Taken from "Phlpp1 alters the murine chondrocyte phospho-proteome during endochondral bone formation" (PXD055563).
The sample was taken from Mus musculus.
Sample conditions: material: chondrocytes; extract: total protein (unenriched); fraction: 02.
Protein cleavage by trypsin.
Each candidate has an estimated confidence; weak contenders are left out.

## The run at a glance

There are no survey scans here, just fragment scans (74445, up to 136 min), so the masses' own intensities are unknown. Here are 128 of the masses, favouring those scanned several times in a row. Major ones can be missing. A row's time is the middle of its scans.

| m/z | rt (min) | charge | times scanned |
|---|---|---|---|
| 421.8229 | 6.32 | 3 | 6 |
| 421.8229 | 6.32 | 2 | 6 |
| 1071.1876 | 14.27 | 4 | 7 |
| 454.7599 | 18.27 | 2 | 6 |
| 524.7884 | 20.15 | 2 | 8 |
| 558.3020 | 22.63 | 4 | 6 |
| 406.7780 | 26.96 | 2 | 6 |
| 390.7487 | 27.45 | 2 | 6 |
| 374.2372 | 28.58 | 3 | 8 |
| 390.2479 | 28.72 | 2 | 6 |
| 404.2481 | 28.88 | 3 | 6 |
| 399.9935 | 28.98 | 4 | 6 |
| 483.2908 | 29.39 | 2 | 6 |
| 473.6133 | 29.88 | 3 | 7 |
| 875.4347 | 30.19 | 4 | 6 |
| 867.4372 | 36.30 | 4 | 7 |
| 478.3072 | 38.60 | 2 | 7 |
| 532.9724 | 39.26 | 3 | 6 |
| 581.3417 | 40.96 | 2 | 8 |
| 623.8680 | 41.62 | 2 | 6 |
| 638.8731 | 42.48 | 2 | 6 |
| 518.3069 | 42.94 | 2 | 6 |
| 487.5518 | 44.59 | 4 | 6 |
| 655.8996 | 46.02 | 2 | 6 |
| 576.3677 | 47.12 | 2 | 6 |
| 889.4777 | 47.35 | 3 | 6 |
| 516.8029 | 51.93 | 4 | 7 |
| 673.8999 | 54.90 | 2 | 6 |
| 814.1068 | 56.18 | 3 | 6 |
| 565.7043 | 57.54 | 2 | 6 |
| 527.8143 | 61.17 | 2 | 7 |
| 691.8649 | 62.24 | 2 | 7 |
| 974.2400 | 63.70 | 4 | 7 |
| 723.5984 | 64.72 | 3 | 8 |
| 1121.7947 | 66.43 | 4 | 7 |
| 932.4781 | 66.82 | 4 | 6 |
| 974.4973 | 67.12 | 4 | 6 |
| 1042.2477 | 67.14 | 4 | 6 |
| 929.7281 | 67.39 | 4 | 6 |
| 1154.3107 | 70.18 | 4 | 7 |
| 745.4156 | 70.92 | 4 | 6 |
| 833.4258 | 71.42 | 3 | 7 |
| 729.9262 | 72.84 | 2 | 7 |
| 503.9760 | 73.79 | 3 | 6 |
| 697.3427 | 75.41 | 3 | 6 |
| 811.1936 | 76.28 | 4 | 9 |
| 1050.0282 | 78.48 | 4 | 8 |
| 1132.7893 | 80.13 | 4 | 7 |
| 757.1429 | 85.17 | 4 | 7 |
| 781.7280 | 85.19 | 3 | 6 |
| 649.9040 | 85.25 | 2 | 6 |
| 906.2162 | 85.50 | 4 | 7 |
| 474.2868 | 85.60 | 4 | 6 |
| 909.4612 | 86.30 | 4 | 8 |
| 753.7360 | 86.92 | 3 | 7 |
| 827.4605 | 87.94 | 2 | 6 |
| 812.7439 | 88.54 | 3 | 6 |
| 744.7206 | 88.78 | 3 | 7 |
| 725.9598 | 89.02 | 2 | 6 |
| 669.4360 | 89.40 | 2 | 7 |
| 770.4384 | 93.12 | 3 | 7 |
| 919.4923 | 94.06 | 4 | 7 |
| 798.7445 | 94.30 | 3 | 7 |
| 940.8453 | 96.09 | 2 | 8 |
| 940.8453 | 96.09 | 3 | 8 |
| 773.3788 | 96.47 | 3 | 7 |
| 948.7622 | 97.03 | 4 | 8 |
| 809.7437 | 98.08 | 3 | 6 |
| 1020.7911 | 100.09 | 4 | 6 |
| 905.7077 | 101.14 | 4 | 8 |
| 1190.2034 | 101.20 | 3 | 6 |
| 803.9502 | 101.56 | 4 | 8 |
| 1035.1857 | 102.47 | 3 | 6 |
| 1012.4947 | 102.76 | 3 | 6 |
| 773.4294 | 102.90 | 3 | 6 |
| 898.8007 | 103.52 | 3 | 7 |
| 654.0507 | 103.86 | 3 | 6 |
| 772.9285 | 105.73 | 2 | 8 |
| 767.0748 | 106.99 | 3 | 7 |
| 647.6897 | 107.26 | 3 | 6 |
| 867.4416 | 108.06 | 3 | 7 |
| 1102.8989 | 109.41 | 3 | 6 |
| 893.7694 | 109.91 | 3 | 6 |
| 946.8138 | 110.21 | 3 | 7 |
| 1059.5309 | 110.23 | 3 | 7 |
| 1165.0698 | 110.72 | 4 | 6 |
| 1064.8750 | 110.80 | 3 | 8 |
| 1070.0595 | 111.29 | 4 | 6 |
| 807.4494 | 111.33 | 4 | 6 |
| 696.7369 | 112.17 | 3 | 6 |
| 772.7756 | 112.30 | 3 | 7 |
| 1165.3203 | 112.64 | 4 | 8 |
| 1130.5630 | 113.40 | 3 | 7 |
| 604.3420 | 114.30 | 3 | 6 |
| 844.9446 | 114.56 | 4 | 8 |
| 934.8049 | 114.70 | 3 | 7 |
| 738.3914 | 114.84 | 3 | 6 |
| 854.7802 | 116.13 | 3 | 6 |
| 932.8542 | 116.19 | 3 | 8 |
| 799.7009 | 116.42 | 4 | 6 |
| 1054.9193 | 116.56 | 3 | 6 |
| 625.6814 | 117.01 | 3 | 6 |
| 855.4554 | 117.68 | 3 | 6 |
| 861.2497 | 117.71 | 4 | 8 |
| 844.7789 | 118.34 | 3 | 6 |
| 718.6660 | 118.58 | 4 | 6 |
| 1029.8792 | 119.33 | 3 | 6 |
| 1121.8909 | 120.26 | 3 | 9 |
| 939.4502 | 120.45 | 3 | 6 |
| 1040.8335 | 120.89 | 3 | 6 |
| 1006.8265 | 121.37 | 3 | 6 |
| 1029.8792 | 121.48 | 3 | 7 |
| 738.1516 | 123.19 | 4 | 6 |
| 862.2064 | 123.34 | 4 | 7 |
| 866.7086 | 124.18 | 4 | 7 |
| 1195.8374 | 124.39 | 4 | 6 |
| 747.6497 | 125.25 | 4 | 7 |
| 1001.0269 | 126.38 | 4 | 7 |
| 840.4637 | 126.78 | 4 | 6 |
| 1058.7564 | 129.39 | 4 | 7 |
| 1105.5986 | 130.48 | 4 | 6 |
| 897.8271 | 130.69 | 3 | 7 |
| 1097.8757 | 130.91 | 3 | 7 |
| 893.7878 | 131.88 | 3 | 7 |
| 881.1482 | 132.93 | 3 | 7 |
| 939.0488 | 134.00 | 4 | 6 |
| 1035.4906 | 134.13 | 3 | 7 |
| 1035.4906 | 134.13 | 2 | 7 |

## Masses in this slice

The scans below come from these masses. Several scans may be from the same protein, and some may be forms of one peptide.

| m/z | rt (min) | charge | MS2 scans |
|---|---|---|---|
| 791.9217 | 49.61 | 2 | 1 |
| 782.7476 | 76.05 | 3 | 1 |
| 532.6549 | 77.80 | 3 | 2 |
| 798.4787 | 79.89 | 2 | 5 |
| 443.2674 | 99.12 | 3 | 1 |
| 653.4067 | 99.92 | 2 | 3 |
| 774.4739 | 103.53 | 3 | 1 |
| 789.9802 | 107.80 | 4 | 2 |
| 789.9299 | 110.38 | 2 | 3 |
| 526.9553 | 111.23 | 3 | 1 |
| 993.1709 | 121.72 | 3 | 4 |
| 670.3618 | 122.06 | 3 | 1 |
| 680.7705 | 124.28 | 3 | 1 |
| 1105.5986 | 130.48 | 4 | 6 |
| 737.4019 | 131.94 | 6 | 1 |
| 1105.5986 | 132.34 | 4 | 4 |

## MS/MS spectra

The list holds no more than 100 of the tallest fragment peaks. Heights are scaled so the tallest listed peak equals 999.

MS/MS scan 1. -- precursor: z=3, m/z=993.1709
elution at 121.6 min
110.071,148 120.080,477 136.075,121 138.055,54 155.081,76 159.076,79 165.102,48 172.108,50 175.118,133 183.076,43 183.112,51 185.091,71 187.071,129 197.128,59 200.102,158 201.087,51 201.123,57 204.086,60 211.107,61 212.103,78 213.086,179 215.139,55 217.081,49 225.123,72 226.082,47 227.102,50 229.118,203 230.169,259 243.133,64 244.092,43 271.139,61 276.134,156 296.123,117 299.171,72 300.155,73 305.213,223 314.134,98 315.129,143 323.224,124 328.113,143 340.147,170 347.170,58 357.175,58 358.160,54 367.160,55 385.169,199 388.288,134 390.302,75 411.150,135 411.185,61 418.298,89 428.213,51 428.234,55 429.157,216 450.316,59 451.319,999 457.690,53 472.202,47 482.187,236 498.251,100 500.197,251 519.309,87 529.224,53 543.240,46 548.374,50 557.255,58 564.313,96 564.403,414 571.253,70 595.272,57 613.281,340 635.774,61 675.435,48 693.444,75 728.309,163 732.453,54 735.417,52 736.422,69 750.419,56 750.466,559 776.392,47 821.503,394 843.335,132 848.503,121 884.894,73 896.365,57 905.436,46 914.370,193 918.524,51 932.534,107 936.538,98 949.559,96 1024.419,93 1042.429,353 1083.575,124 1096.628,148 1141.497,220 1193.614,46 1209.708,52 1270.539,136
Assigned peaks: [(451.32, "y1"), (564.40, "y2"), (693.44, "y3"), (750.47, "y4"), (821.50, "y5"), (949.56, "y6"), (1096.63, "y7"), (1209.71, "y8"), (213.09, "b2"), (328.11, "b3"), (429.16, "b4"), (500.20, "b5"), (613.28, "b6"), (728.31, "b7"), (843.34, "b8"), (914.37, "b9"), (1042.43, "b10"), (1141.50, "b11"), (1270.54, "b12"), (675.44, "y3-18"), (732.45, "y4-18"), (932.53, "y6-17"), (411.15, "b4-18"), (482.19, "b5-18"), (595.27, "b6-18"), (896.37, "b9-18"), (1024.42, "b10-18"), (185.09, "a2"), (472.20, "a5"), (159.08, "internal-DA-28"), (172.11, "internal-AQ-28"), (187.07, "internal-DA"), (200.10, "internal-AQ"), (201.12, "internal-ID-28"), (215.14, "internal-EL-28"), (217.08, "internal-DT"), (225.12, "internal-EL-18"), (229.12, "internal-ID"), (243.13, "internal-EL"), (271.14, "internal-AQA"), (276.13, "internal-FQ"), (296.12, "internal-PDT-18"), (299.17, "internal-AQV"), (300.16, "internal-AID"), (314.13, "internal-PDT"), (315.13, "internal-DAQ"), (340.15, "internal-ELD-18"), (347.17, "internal-FQA"), (357.18, "internal-QVE"), (358.16, "internal-ELD"), (385.17, "internal-PDTA"), (428.21, "internal-AQVE"), (498.25, "internal-PDTAI"), (120.08, "imm F"), (305.21, "intact tag")]
Peptide: DPDTAIDDAQVELDAQALFQAGELK[TMTpro], 98%

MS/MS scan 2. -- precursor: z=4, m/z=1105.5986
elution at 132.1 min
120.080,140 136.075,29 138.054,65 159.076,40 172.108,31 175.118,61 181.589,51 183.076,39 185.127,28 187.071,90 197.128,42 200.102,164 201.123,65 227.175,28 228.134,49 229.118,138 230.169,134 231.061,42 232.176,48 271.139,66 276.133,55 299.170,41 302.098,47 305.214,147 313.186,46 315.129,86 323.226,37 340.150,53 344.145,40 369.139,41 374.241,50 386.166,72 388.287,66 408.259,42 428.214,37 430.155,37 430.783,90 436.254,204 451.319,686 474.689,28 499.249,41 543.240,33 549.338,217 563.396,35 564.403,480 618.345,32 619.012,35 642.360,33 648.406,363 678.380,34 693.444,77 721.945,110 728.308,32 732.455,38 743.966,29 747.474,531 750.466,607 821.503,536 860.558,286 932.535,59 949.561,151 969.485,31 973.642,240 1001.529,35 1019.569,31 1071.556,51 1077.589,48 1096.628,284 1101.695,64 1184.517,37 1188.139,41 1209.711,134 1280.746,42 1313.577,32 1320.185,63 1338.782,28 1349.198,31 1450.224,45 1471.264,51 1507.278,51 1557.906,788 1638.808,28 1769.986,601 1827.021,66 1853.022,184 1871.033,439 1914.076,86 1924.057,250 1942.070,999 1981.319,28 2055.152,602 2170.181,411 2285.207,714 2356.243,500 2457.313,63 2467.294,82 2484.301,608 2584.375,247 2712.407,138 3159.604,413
Compared with scan 1, the neutral mass is about 1441.87 Da heavier. Recurring here: scan 1's y1, y2, y3, y4, y5, y6, y7 and y8. Moved by the same mass: scan 1's b3 to 1769.99 (b13 here), b4 to 1871.03 (b14 here), b5 to 1942.07 (b15 here), b6 to 2055.15 (b16 here), b7 to 2170.18 (b17 here).
Assigned peaks: [(451.32, "y1"), (564.40, "y2"), (693.44, "y3"), (750.47, "y4"), (821.50, "y5"), (949.56, "y6"), (1096.63, "y7"), (1209.71, "y8"), (1280.75, "y9"), (436.25, "b1"), (549.34, "b2"), (648.41, "b3"), (747.47, "b4"), (860.56, "b5"), (973.64, "b6"), (1101.70, "b7"), (721.95, "b10^2"), (1557.91, "b11"), (1769.99, "b13"), (1871.03, "b14"), (1942.07, "b15"), (2055.15, "b16"), (2170.18, "b17"), (2285.21, "b18"), (2356.24, "b19"), (2484.30, "b20"), (2712.41, "b22"), (732.46, "y4-18"), (932.54, "y6-17"), (1853.02, "b14-18"), (1924.06, "b15-18"), (1019.57, "b16-17^2"), (2467.29, "b20-17"), (408.26, "a1"), (1914.08, "a15"), (159.08, "internal-DA-28"), (172.11, "internal-QA-28"), (185.13, "internal-AI"), (187.07, "internal-DA"), (200.10, "internal-QA"), (201.12, "internal-ID-28"), (227.18, "internal-LL"), (228.13, "internal-QV"), (229.12, "internal-ID"), (231.06, "internal-DD"), (271.14, "internal-AQA"), (276.13, "internal-FQ"), (299.17, "internal-AQV"), (302.10, "internal-DDA"), (313.19, "internal-LQA"), (315.13, "internal-DAQ"), (344.15, "internal-IDD"), (386.17, "internal-DAQA"), (428.21, "internal-AQVE"), (430.16, "internal-DDAQ"), (120.08, "imm F"), (305.21, "intact tag")]
Peptide: [TMTpro]-MLVVLLQANRDPDTAIDDAQVELDAQALFQAGELK[TMTpro], 99%

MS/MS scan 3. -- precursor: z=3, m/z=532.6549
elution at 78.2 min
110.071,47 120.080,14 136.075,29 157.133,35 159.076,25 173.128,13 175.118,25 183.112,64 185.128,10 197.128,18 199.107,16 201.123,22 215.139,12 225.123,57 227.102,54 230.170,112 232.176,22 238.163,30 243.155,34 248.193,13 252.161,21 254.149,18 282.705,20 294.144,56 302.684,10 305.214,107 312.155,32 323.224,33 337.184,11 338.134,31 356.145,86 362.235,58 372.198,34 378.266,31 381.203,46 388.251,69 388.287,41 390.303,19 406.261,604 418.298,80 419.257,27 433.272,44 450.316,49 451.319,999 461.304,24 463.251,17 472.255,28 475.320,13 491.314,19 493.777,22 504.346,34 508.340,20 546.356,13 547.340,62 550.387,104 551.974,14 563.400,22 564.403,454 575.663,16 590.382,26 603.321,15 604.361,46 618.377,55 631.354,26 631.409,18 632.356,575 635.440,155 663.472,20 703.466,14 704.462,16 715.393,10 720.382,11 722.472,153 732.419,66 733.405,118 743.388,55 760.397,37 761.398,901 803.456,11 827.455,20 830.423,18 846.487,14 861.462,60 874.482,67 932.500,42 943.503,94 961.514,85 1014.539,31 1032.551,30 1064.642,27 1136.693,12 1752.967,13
Assigned peaks: [(451.32, "y1"), (564.40, "y2"), (282.71, "y2^2"), (635.44, "y3"), (722.47, "y4"), (406.26, "b1"), (632.36, "b3"), (761.40, "b4"), (874.48, "b5"), (961.51, "b6"), (1032.55, "b7"), (704.46, "y4-18"), (743.39, "b4-18"), (943.50, "b6-18"), (1014.54, "b7-18"), (378.27, "a1"), (475.32, "a2"), (604.36, "a3"), (733.41, "a4"), (846.49, "a5"), (157.13, "internal-AI-28"), (159.08, "internal-SA"), (173.13, "internal-LS-28"), (183.11, "internal-LS-18"), (185.13, "internal-AI"), (199.11, "internal-PE-28"), (201.12, "internal-LS"), (227.10, "internal-PE"), (338.13, "internal-PEE-18"), (356.15, "internal-PEE"), (305.21, "intact tag")]
Peptide: [TMTpro]-TPEELSAIK[TMTpro], 99%

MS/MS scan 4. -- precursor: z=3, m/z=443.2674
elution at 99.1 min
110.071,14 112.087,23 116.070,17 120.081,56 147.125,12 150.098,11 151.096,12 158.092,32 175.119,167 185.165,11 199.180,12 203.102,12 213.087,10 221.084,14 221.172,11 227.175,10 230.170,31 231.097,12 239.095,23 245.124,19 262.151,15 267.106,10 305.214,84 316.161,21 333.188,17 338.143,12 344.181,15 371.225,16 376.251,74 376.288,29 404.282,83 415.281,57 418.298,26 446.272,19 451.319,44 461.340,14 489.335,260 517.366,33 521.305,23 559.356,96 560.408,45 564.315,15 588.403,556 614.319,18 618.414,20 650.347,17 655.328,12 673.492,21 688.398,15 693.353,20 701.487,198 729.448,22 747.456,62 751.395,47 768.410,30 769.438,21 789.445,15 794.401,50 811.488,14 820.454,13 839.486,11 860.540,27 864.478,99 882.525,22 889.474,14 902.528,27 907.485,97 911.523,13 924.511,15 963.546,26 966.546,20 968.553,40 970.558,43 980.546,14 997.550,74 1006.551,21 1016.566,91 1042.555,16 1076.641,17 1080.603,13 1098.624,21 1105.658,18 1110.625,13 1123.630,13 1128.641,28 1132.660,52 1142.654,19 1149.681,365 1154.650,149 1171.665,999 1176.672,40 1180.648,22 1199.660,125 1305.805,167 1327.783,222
Assigned peaks: [(175.12, "y1"), (262.15, "y2"), (333.19, "y3"), (446.27, "y4"), (559.36, "y5"), (924.51, "y8"), (404.28, "b1"), (517.37, "b2"), (618.41, "b3"), (769.44, "b4"), (882.53, "b5"), (158.09, "y1-17"), (245.12, "y2-17"), (316.16, "y3-17"), (693.35, "y6-17"), (794.40, "y7-17"), (907.49, "y8-17"), (376.29, "a1"), (1327.78, "precursor"), (112.09, "imm R-17"), (305.21, "intact tag")]
Peptide: [TMTpro]-VLTEIIASR and a sodium ion in place of a proton (+21.982 Da), position not fixed by the fragments, 40%

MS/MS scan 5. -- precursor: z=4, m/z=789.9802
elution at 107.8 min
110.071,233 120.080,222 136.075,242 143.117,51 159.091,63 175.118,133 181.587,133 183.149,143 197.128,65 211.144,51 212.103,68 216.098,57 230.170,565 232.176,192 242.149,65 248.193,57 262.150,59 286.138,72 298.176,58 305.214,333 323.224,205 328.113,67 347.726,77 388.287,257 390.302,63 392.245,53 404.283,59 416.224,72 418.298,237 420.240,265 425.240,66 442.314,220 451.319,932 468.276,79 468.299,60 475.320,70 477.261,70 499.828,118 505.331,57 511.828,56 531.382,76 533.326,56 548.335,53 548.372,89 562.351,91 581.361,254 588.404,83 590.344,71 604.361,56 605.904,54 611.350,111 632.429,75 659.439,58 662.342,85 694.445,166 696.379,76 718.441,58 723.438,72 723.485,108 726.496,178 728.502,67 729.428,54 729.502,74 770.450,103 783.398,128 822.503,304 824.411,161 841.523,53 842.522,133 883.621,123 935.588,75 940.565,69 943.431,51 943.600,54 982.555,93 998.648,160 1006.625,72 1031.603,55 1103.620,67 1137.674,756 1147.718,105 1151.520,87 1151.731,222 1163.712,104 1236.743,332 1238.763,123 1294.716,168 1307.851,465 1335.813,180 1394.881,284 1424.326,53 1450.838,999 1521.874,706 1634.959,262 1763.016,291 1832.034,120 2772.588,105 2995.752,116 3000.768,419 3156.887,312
Assigned peaks: [(451.32, "y1"), (883.62, "y2"), (442.31, "y2^2"), (998.65, "y3"), (499.83, "y3^2"), (605.90, "y5^2"), (1307.85, "y6"), (1394.88, "y7"), (420.24, "b1"), (477.26, "b2"), (590.34, "b3"), (511.83, "b4^2"), (1137.67, "b5"), (1236.74, "b6"), (1335.81, "b7"), (1450.84, "b8"), (1521.87, "b9"), (1634.96, "b10"), (1763.02, "b11"), (1832.03, "b12-18"), (392.25, "a1"), (562.35, "a3"), (3156.89, "precursor"), (183.15, "internal-PL-28"), (211.14, "internal-PL"), (216.10, "internal-QS"), (242.15, "internal-LQ"), (286.14, "internal-VDA"), (298.18, "internal-SPL"), (425.24, "internal-PLVD"), (548.34, "internal-K[TMTpro]D"), (718.44, "internal-GLK[TMTpro]D"), (305.21, "intact tag")]
Peptide: [TMTpro]-DGLK[TMTpro]DVVDALQSPLVDK[TMTpro]K[TMTpro], 99%

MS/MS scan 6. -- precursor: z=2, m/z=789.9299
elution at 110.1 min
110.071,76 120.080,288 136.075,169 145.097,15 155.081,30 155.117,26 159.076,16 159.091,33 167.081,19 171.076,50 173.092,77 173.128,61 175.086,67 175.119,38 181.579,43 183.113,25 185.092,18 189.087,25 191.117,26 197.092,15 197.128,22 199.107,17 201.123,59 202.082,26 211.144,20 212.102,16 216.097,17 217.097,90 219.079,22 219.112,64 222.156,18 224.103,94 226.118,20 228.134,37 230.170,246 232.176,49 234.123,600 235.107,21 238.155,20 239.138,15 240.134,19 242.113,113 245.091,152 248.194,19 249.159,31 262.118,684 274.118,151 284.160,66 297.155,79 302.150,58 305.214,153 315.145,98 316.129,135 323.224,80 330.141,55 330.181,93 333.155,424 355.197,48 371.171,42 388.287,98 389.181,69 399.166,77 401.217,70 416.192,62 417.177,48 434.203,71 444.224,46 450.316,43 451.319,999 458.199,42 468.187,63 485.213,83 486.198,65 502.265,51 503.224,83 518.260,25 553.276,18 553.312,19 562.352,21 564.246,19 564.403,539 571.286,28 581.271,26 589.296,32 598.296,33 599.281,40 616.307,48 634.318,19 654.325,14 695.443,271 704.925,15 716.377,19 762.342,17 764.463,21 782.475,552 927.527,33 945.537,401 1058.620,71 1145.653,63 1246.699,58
Assigned peaks: [(451.32, "y1"), (564.40, "y2"), (695.44, "y3"), (782.48, "y4"), (945.54, "y5"), (1058.62, "y6"), (1145.65, "y7"), (1246.70, "y8"), (262.12, "b2"), (333.16, "b3"), (434.20, "b4"), (634.32, "b6"), (764.46, "y4-18"), (927.53, "y5-18"), (245.09, "b2-17"), (315.15, "b3-18"), (316.13, "b3-17"), (416.19, "b4-18"), (417.18, "b4-17"), (503.22, "b5-18"), (616.31, "b6-18"), (234.12, "a2"), (145.10, "internal-AT-28"), (155.08, "internal-AT-18"), (171.08, "internal-TS-18"), (173.09, "internal-AT"), (173.13, "internal-SL-28"), (183.11, "internal-SL-18"), (189.09, "internal-TS"), (191.12, "internal-FA-28"), (201.12, "internal-SL"), (219.08, "internal-SM"), (219.11, "internal-FA"), (120.08, "imm F"), (136.08, "imm Y"), (305.21, "intact tag")]
Peptide: NFATSLYSMIK[TMTpro], 99%

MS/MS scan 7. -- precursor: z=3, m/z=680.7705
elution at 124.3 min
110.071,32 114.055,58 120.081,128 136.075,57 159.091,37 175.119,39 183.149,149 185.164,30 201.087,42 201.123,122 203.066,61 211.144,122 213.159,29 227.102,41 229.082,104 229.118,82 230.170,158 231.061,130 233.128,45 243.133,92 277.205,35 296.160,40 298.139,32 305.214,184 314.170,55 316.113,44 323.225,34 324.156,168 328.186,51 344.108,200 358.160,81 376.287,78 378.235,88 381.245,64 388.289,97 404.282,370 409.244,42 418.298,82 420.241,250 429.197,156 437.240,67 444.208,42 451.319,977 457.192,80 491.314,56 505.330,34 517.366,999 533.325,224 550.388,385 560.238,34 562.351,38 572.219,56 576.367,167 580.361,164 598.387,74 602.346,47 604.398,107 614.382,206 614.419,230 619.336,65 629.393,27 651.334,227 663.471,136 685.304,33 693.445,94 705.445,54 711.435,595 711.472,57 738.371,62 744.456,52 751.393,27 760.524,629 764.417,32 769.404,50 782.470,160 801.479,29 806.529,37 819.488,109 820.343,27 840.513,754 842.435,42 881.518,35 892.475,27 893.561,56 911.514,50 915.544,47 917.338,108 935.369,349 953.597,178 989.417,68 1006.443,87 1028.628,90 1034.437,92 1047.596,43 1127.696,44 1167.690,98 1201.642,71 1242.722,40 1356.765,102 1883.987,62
Assigned peaks: [(451.32, "y1"), (550.39, "y2"), (663.47, "y3"), (760.52, "y4"), (404.28, "b1"), (517.37, "b2"), (614.42, "b3"), (711.47, "b4"), (840.51, "b5"), (953.60, "b6"), (1167.69, "b8"), (376.29, "a1"), (324.16, "internal-PPE"), (328.19, "internal-LVD"), (437.24, "internal-LPPE"), (651.33, "internal-PPELVD"), (305.21, "intact tag")]
Peptide: [TMTpro]-VLPPELVDLPLVK[TMTpro], 99%

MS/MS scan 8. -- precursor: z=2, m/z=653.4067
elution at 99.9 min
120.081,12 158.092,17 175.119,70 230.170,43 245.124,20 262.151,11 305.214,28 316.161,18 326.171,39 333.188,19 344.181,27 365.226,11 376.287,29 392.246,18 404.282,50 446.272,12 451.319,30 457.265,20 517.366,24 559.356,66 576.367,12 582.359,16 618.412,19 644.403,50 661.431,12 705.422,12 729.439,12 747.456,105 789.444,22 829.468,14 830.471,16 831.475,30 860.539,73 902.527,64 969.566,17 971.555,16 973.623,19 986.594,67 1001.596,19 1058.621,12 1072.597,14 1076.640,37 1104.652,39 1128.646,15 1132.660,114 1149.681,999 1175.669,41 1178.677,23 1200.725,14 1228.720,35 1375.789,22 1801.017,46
Assigned peaks: [(175.12, "y1"), (262.15, "y2"), (333.19, "y3"), (446.27, "y4"), (559.36, "y5"), (789.44, "y7"), (902.53, "y8"), (404.28, "b1"), (517.37, "b2"), (618.41, "b3"), (747.46, "b4"), (860.54, "b5"), (973.62, "b6"), (158.09, "y1-17"), (245.12, "y2-17"), (316.16, "y3-17"), (729.44, "b4-18"), (376.29, "a1"), (644.40, "precursor-18^2"), (326.17, "internal-LTE-18"), (344.18, "internal-LTE"), (457.27, "internal-LTEI"), (305.21, "intact tag")]
Peptide: [TMTpro]-VLTEIIASR, 99%

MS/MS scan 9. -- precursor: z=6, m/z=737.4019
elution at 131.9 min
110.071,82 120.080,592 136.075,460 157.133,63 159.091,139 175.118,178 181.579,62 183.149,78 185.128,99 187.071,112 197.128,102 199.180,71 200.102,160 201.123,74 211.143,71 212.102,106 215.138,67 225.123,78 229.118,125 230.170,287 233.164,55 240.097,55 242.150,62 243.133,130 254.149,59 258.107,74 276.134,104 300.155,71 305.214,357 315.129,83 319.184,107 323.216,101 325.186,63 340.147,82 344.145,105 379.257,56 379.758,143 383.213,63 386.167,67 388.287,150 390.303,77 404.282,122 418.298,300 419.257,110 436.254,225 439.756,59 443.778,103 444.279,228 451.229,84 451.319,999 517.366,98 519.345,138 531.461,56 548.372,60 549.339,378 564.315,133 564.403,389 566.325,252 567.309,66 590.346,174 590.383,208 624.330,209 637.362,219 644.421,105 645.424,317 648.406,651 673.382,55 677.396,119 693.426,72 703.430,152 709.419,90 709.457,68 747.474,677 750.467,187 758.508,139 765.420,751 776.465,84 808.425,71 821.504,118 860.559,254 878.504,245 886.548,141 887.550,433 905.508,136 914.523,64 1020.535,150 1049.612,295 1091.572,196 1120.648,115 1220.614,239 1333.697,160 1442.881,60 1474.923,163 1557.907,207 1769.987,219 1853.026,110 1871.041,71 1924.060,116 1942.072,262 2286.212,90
The same neutral mass as scan 2, in a different charge state and at about the same time. The peaks in common include scan 2's b11, b13, b14, b15, y1, y2, y4 and y5.
Assigned peaks: [(451.32, "y1"), (564.40, "y2"), (750.47, "y4"), (821.50, "y5"), (436.25, "b1"), (549.34, "b2"), (648.41, "b3"), (747.47, "b4"), (860.56, "b5"), (1442.88, "b10"), (1557.91, "b11"), (1769.99, "b13"), (1871.04, "b14"), (1942.07, "b15"), (1853.03, "b14-18"), (1924.06, "b15-18"), (240.10, "internal-AGE-18"), (258.11, "internal-AGE"), (300.16, "internal-AID"), (315.13, "internal-DAQ"), (344.15, "internal-IDD"), (386.17, "internal-DAQA"), (120.08, "imm F"), (305.21, "intact tag")]
Peptide: [TMTpro]-MLVVLLQANRDPDTAIDDAQVELDAQALFQAGELK[TMTpro], 90%

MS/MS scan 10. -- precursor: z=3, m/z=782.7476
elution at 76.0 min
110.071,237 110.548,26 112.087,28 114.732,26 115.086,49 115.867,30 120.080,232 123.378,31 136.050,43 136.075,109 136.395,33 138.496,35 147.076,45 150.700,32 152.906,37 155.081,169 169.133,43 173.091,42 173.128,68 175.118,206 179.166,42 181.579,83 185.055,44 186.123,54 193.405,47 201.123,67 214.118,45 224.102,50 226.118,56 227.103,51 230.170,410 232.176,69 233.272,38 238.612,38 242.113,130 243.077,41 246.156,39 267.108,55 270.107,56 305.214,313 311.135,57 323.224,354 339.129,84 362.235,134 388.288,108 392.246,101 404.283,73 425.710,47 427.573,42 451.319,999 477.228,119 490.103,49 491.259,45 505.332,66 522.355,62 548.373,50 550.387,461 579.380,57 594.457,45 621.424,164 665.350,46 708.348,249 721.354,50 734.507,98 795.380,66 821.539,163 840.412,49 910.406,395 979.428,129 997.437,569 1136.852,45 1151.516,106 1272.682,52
Assigned peaks: [(451.32, "y1"), (550.39, "y2"), (621.42, "y3"), (734.51, "y4"), (821.54, "y5"), (362.24, "b1"), (708.35, "b5"), (795.38, "b6"), (910.41, "b7"), (997.44, "b8"), (1151.52, "b10"), (979.43, "b8-18"), (155.08, "internal-PG"), (173.13, "internal-SL-28"), (201.12, "internal-SL"), (224.10, "internal-SPG-18"), (242.11, "internal-SPG"), (305.21, "intact tag")]
Peptide: [TMTpro]-GSSGDSDSPGSSSLSLAVK[TMTpro], 99%

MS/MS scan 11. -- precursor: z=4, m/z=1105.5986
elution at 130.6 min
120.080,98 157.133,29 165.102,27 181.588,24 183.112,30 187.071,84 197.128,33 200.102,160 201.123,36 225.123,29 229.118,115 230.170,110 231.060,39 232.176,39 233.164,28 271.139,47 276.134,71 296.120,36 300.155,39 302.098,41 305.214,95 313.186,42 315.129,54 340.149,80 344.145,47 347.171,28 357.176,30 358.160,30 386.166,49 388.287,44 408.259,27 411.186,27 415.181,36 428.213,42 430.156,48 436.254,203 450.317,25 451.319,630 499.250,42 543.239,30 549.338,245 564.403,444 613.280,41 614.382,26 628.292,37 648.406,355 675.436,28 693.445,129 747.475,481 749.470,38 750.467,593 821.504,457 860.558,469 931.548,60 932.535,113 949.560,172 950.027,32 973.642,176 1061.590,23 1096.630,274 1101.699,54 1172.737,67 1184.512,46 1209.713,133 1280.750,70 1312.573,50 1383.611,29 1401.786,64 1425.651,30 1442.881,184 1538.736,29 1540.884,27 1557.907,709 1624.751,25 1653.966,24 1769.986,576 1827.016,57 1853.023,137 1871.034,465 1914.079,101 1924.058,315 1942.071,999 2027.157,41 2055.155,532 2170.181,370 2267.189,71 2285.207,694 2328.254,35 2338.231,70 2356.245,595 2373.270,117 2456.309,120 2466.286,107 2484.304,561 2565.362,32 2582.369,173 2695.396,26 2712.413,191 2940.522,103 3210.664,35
The same precursor as scan 2. Shared peaks include scan 2's y2, y3, y4, y5, y6, y7, y8 and y9.
Assigned peaks: [(451.32, "y1"), (564.40, "y2"), (693.45, "y3"), (750.47, "y4"), (821.50, "y5"), (949.56, "y6"), (1096.63, "y7"), (1209.71, "y8"), (1280.75, "y9"), (436.25, "b1"), (549.34, "b2"), (648.41, "b3"), (747.48, "b4"), (860.56, "b5"), (973.64, "b6"), (1101.70, "b7"), (1172.74, "b8"), (1442.88, "b10"), (1557.91, "b11"), (1769.99, "b13"), (1871.03, "b14"), (1942.07, "b15"), (2055.16, "b16"), (2170.18, "b17"), (2285.21, "b18"), (2356.25, "b19"), (2484.30, "b20"), (2712.41, "b22"), (2940.52, "b24"), (3210.66, "b27"), (675.44, "y3-18"), (931.55, "y6-18"), (932.54, "y6-17"), (1540.88, "b11-17"), (1853.02, "b14-18"), (1924.06, "b15-18"), (2267.19, "b18-18"), (2338.23, "b19-18"), (2466.29, "b20-18"), (2565.36, "b21-18"), (2695.40, "b22-17"), (408.26, "a1"), (1914.08, "a15"), (2027.16, "a16"), (2328.25, "a19"), (2456.31, "a20"), (187.07, "internal-DA"), (200.10, "internal-QA"), (201.12, "internal-ID-28"), (229.12, "internal-ID"), (231.06, "internal-DD"), (271.14, "internal-AQA"), (276.13, "internal-FQ"), (300.16, "internal-AID"), (302.10, "internal-DDA"), (313.19, "internal-LQA"), (315.13, "internal-DAQ"), (340.15, "internal-ELD-18"), (344.15, "internal-IDD"), (347.17, "internal-FQA"), (357.18, "internal-QVE"), (358.16, "internal-ELD"), (386.17, "internal-DAQA"), (415.18, "internal-AIDD"), (428.21, "internal-AQVE"), (430.16, "internal-DDAQ"), (613.28, "internal-PDTAID"), (120.08, "imm F"), (305.21, "intact tag")]
Peptide: [TMTpro]-MLVVLLQANRDPDTAIDDAQVELDAQALFQAGELK[TMTpro], 99%

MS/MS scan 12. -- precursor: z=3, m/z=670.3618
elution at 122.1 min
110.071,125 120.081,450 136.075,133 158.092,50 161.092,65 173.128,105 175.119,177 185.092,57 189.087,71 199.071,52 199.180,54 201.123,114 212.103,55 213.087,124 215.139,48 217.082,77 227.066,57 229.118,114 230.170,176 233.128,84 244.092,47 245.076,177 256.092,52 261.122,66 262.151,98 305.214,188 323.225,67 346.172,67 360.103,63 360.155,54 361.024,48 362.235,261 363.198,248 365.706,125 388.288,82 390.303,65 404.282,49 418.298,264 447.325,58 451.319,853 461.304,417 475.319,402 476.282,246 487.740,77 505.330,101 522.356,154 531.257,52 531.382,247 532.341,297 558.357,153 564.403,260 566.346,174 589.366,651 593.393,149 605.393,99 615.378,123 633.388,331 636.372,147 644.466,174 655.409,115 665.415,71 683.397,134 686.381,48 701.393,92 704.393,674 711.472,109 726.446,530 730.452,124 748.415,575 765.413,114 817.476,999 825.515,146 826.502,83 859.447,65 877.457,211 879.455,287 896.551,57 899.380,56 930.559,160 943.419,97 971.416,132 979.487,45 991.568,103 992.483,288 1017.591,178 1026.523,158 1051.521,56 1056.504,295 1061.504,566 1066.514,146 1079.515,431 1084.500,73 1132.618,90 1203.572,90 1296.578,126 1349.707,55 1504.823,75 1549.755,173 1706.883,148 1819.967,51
Assigned peaks: [(175.12, "y1"), (262.15, "y2"), (363.20, "y3"), (476.28, "y4"), (589.37, "y5"), (704.39, "y6"), (817.48, "y7"), (930.56, "y8"), (1017.59, "y9"), (1132.62, "y10"), (362.24, "b1"), (475.32, "b2"), (532.34, "b3"), (633.39, "b4"), (748.42, "b5"), (877.46, "b6"), (992.48, "b7"), (1079.52, "b8"), (158.09, "y1-17"), (346.17, "y3-17"), (686.38, "y6-18"), (615.38, "b4-18"), (859.45, "b6-18"), (1061.50, "b8-18"), (447.33, "a2"), (605.39, "a4"), (1051.52, "a8"), (161.09, "internal-TS-28"), (173.13, "internal-SI-28"), (189.09, "internal-TS"), (199.07, "internal-TD-18"), (201.12, "internal-SI"), (215.14, "internal-LT"), (217.08, "internal-TD"), (227.07, "internal-DE-18"), (229.12, "internal-LN[Deamidated]"), (245.08, "internal-DE"), (360.10, "internal-DED"), (305.21, "intact tag")]
Peptide: [TMTpro]-GLGTDEDSILN[Deamidated]LLTSR, 99%

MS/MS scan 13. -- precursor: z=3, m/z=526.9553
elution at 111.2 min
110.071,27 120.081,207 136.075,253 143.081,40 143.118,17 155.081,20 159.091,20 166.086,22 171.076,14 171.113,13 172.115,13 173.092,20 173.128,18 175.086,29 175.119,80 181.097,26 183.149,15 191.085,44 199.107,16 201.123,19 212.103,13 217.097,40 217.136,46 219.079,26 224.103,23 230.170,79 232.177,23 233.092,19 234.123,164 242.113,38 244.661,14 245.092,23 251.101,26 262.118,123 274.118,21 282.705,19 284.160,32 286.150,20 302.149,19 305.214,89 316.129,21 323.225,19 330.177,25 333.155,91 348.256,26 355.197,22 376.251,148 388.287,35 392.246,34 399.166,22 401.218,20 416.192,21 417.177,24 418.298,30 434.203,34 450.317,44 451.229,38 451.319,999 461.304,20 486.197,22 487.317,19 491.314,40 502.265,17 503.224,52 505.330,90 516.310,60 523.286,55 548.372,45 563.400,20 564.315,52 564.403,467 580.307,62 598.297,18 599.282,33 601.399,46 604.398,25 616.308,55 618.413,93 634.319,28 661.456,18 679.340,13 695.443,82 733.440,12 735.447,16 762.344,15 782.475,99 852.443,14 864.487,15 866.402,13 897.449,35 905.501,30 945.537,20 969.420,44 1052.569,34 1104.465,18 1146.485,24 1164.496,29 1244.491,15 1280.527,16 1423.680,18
The same neutral mass as scan 6, in a different charge state. Shared peaks include scan 6's b3, b4, b6, y1, y2, y3, y4 and y5.
Assigned peaks: [(451.32, "y1"), (564.40, "y2"), (282.71, "y2^2"), (695.44, "y3"), (782.48, "y4"), (945.54, "y5"), (262.12, "b2"), (333.16, "b3"), (434.20, "b4"), (634.32, "b6"), (245.09, "b2-17"), (316.13, "b3-17"), (416.19, "b4-18"), (417.18, "b4-17"), (503.22, "b5-18"), (616.31, "b6-18"), (866.40, "b8-18"), (234.12, "a2"), (155.08, "internal-AT-18"), (173.09, "internal-AT"), (173.13, "internal-SL-28"), (191.09, "internal-SM-28"), (201.12, "internal-SL"), (219.08, "internal-SM"), (233.09, "internal-YS-18"), (251.10, "internal-YS"), (120.08, "imm F"), (136.08, "imm Y"), (305.21, "intact tag")]
Peptide: NFATSLYSMIK[TMTpro], 99%

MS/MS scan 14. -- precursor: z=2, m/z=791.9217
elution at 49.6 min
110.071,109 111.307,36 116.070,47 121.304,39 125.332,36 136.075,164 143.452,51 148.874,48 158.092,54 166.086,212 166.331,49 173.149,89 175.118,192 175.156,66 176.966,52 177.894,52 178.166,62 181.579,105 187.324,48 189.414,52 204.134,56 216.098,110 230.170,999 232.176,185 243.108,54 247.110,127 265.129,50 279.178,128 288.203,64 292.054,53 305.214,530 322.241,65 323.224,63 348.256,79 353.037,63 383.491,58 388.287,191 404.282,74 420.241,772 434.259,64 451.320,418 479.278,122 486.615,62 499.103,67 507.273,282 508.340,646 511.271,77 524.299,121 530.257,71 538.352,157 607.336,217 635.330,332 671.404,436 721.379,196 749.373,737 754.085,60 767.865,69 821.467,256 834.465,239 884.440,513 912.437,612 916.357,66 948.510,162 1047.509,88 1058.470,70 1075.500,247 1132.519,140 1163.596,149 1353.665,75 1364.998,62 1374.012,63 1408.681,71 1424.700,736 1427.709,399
Assigned peaks: [(451.32, "y1"), (508.34, "y2"), (671.40, "y3"), (834.47, "y4"), (948.51, "y5"), (1163.60, "y7"), (420.24, "b1"), (507.27, "b2"), (635.33, "b3"), (749.37, "b4"), (912.44, "b5"), (1075.50, "b6"), (1132.52, "b7"), (1058.47, "b6-17"), (479.28, "a2"), (607.34, "a3"), (721.38, "a4"), (884.44, "a5"), (1047.51, "a6"), (216.10, "internal-SQ"), (243.11, "internal-QN"), (136.08, "imm Y"), (305.21, "intact tag")]
Peptide: [TMTpro]-DSQNYYGK[TMTpro], 99%

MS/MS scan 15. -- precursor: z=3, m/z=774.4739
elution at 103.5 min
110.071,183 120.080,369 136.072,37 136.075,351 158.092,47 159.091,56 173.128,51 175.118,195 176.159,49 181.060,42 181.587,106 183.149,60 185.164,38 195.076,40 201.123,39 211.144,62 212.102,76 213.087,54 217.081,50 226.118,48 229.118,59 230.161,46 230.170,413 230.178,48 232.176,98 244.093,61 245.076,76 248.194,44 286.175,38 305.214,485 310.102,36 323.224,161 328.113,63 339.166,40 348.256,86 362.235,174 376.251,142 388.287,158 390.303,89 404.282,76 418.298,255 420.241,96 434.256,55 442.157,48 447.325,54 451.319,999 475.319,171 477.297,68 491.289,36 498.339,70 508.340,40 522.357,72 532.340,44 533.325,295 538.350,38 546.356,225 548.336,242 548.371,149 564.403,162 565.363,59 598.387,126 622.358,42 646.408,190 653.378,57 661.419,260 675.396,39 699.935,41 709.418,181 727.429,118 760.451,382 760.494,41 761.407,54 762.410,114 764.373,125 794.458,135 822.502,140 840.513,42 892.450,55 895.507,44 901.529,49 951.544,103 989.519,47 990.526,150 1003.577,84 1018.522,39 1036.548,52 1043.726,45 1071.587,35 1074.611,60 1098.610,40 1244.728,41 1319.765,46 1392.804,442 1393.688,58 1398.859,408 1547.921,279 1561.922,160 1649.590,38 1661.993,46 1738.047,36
Assigned peaks: [(175.12, "y1"), (498.34, "y4"), (1043.73, "y6"), (1398.86, "y9"), (699.94, "y9^2"), (1561.92, "y10"), (376.25, "b1"), (477.30, "b2"), (548.34, "b3"), (661.42, "b4"), (760.49, "b5"), (158.09, "y1-17"), (348.26, "a1"), (136.08, "imm Y"), (305.21, "intact tag")]
Peptide: [TMTpro]-ATALVYPEELK[TMTpro]PILR, 99%

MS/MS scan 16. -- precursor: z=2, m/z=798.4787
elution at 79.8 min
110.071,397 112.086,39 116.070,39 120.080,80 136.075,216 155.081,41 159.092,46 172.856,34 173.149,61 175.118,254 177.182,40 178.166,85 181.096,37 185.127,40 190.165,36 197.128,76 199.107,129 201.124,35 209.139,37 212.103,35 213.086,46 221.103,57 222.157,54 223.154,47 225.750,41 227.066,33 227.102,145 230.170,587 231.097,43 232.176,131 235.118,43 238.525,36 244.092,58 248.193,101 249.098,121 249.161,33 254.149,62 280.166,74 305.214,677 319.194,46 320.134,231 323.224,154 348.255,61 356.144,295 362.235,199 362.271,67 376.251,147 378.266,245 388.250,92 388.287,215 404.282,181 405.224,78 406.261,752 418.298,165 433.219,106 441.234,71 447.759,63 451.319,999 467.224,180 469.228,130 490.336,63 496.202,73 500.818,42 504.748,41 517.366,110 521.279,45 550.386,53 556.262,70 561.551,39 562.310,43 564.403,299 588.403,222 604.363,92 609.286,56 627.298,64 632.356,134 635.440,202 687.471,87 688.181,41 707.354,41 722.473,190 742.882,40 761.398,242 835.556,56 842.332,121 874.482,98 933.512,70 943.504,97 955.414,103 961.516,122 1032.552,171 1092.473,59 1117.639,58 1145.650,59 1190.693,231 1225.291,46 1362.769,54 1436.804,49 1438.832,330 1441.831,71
The same neutral mass as scan 3, at another charge, but 2 min later. Shared peaks include that scan's b4, b5, b6, b7, y1, y2, y3 and y4.
Assigned peaks: [(451.32, "y1"), (564.40, "y2"), (635.44, "y3"), (722.47, "y4"), (835.56, "y5"), (1190.69, "y8"), (406.26, "b1"), (632.36, "b3"), (761.40, "b4"), (874.48, "b5"), (961.52, "b6"), (1032.55, "b7"), (943.50, "b6-18"), (378.27, "a1"), (604.36, "a3"), (356.14, "internal-PEE"), (469.23, "internal-PEEL"), (556.26, "internal-PEELS"), (627.30, "internal-PEELSA"), (305.21, "intact tag")]
Peptide: [TMTpro]-TPEELSAIK[TMTpro], 99%

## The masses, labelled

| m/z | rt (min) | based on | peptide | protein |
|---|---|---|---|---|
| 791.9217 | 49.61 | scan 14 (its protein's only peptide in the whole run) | [TMTpro]-DSQNYYGK[TMTpro] | Slc44a2 (rests on one peptide) |
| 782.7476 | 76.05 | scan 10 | [TMTpro]-GSSGDSDSPGSSSLSLAVK[TMTpro] | Sh3pxd2a (or a close relative) |
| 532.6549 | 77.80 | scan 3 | [TMTpro]-TPEELSAIK[TMTpro] | Anxa5 |
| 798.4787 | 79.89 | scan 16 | [TMTpro]-TPEELSAIK[TMTpro] | Anxa5 |
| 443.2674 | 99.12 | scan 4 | [TMTpro]-VLTEIIASR with a sodium ion in place of a proton (+21.982 Da); the site is not settled (only a guess) | Anxa5, if the peptide is right |
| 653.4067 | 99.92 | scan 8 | [TMTpro]-VLTEIIASR | Anxa5 |
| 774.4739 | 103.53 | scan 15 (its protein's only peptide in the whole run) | [TMTpro]-ATALVYPEELK[TMTpro]PILR | Rif1 (rests on one peptide) |
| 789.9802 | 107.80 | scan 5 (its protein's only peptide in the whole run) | [TMTpro]-DGLK[TMTpro]DVVDALQSPLVDK[TMTpro]K[TMTpro] | Acot1 (rests on one peptide) |
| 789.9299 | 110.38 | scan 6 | NFATSLYSMIK[TMTpro] | Anxa5 |
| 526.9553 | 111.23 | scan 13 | NFATSLYSMIK[TMTpro] | Anxa5 |
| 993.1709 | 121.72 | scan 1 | DPDTAIDDAQVELDAQALFQAGELK[TMTpro] | Anxa5 |
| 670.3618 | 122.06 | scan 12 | [TMTpro]-GLGTDEDSILN[Deamidated]LLTSR | Anxa5 |
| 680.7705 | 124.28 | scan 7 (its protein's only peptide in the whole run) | [TMTpro]-VLPPELVDLPLVK[TMTpro] | Lrch1 (rests on one peptide) |
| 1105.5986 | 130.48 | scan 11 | [TMTpro]-MLVVLLQANRDPDTAIDDAQVELDAQALFQAGELK[TMTpro] | Anxa5 |
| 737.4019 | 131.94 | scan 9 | [TMTpro]-MLVVLLQANRDPDTAIDDAQVELDAQALFQAGELK[TMTpro] | Anxa5 |
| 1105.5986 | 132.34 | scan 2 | [TMTpro]-MLVVLLQANRDPDTAIDDAQVELDAQALFQAGELK[TMTpro] | Anxa5 |

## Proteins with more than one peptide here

- Scans 1, 2, 3, 6, 8, 9, 11, 12, 13 and 16: 6 peptides of Annexin A5 (Anxa5, P48036). These scans cover residues 28-43, 107-124, 150-184 and 289-299 of its 319 residues. Scan 4 may belong here too.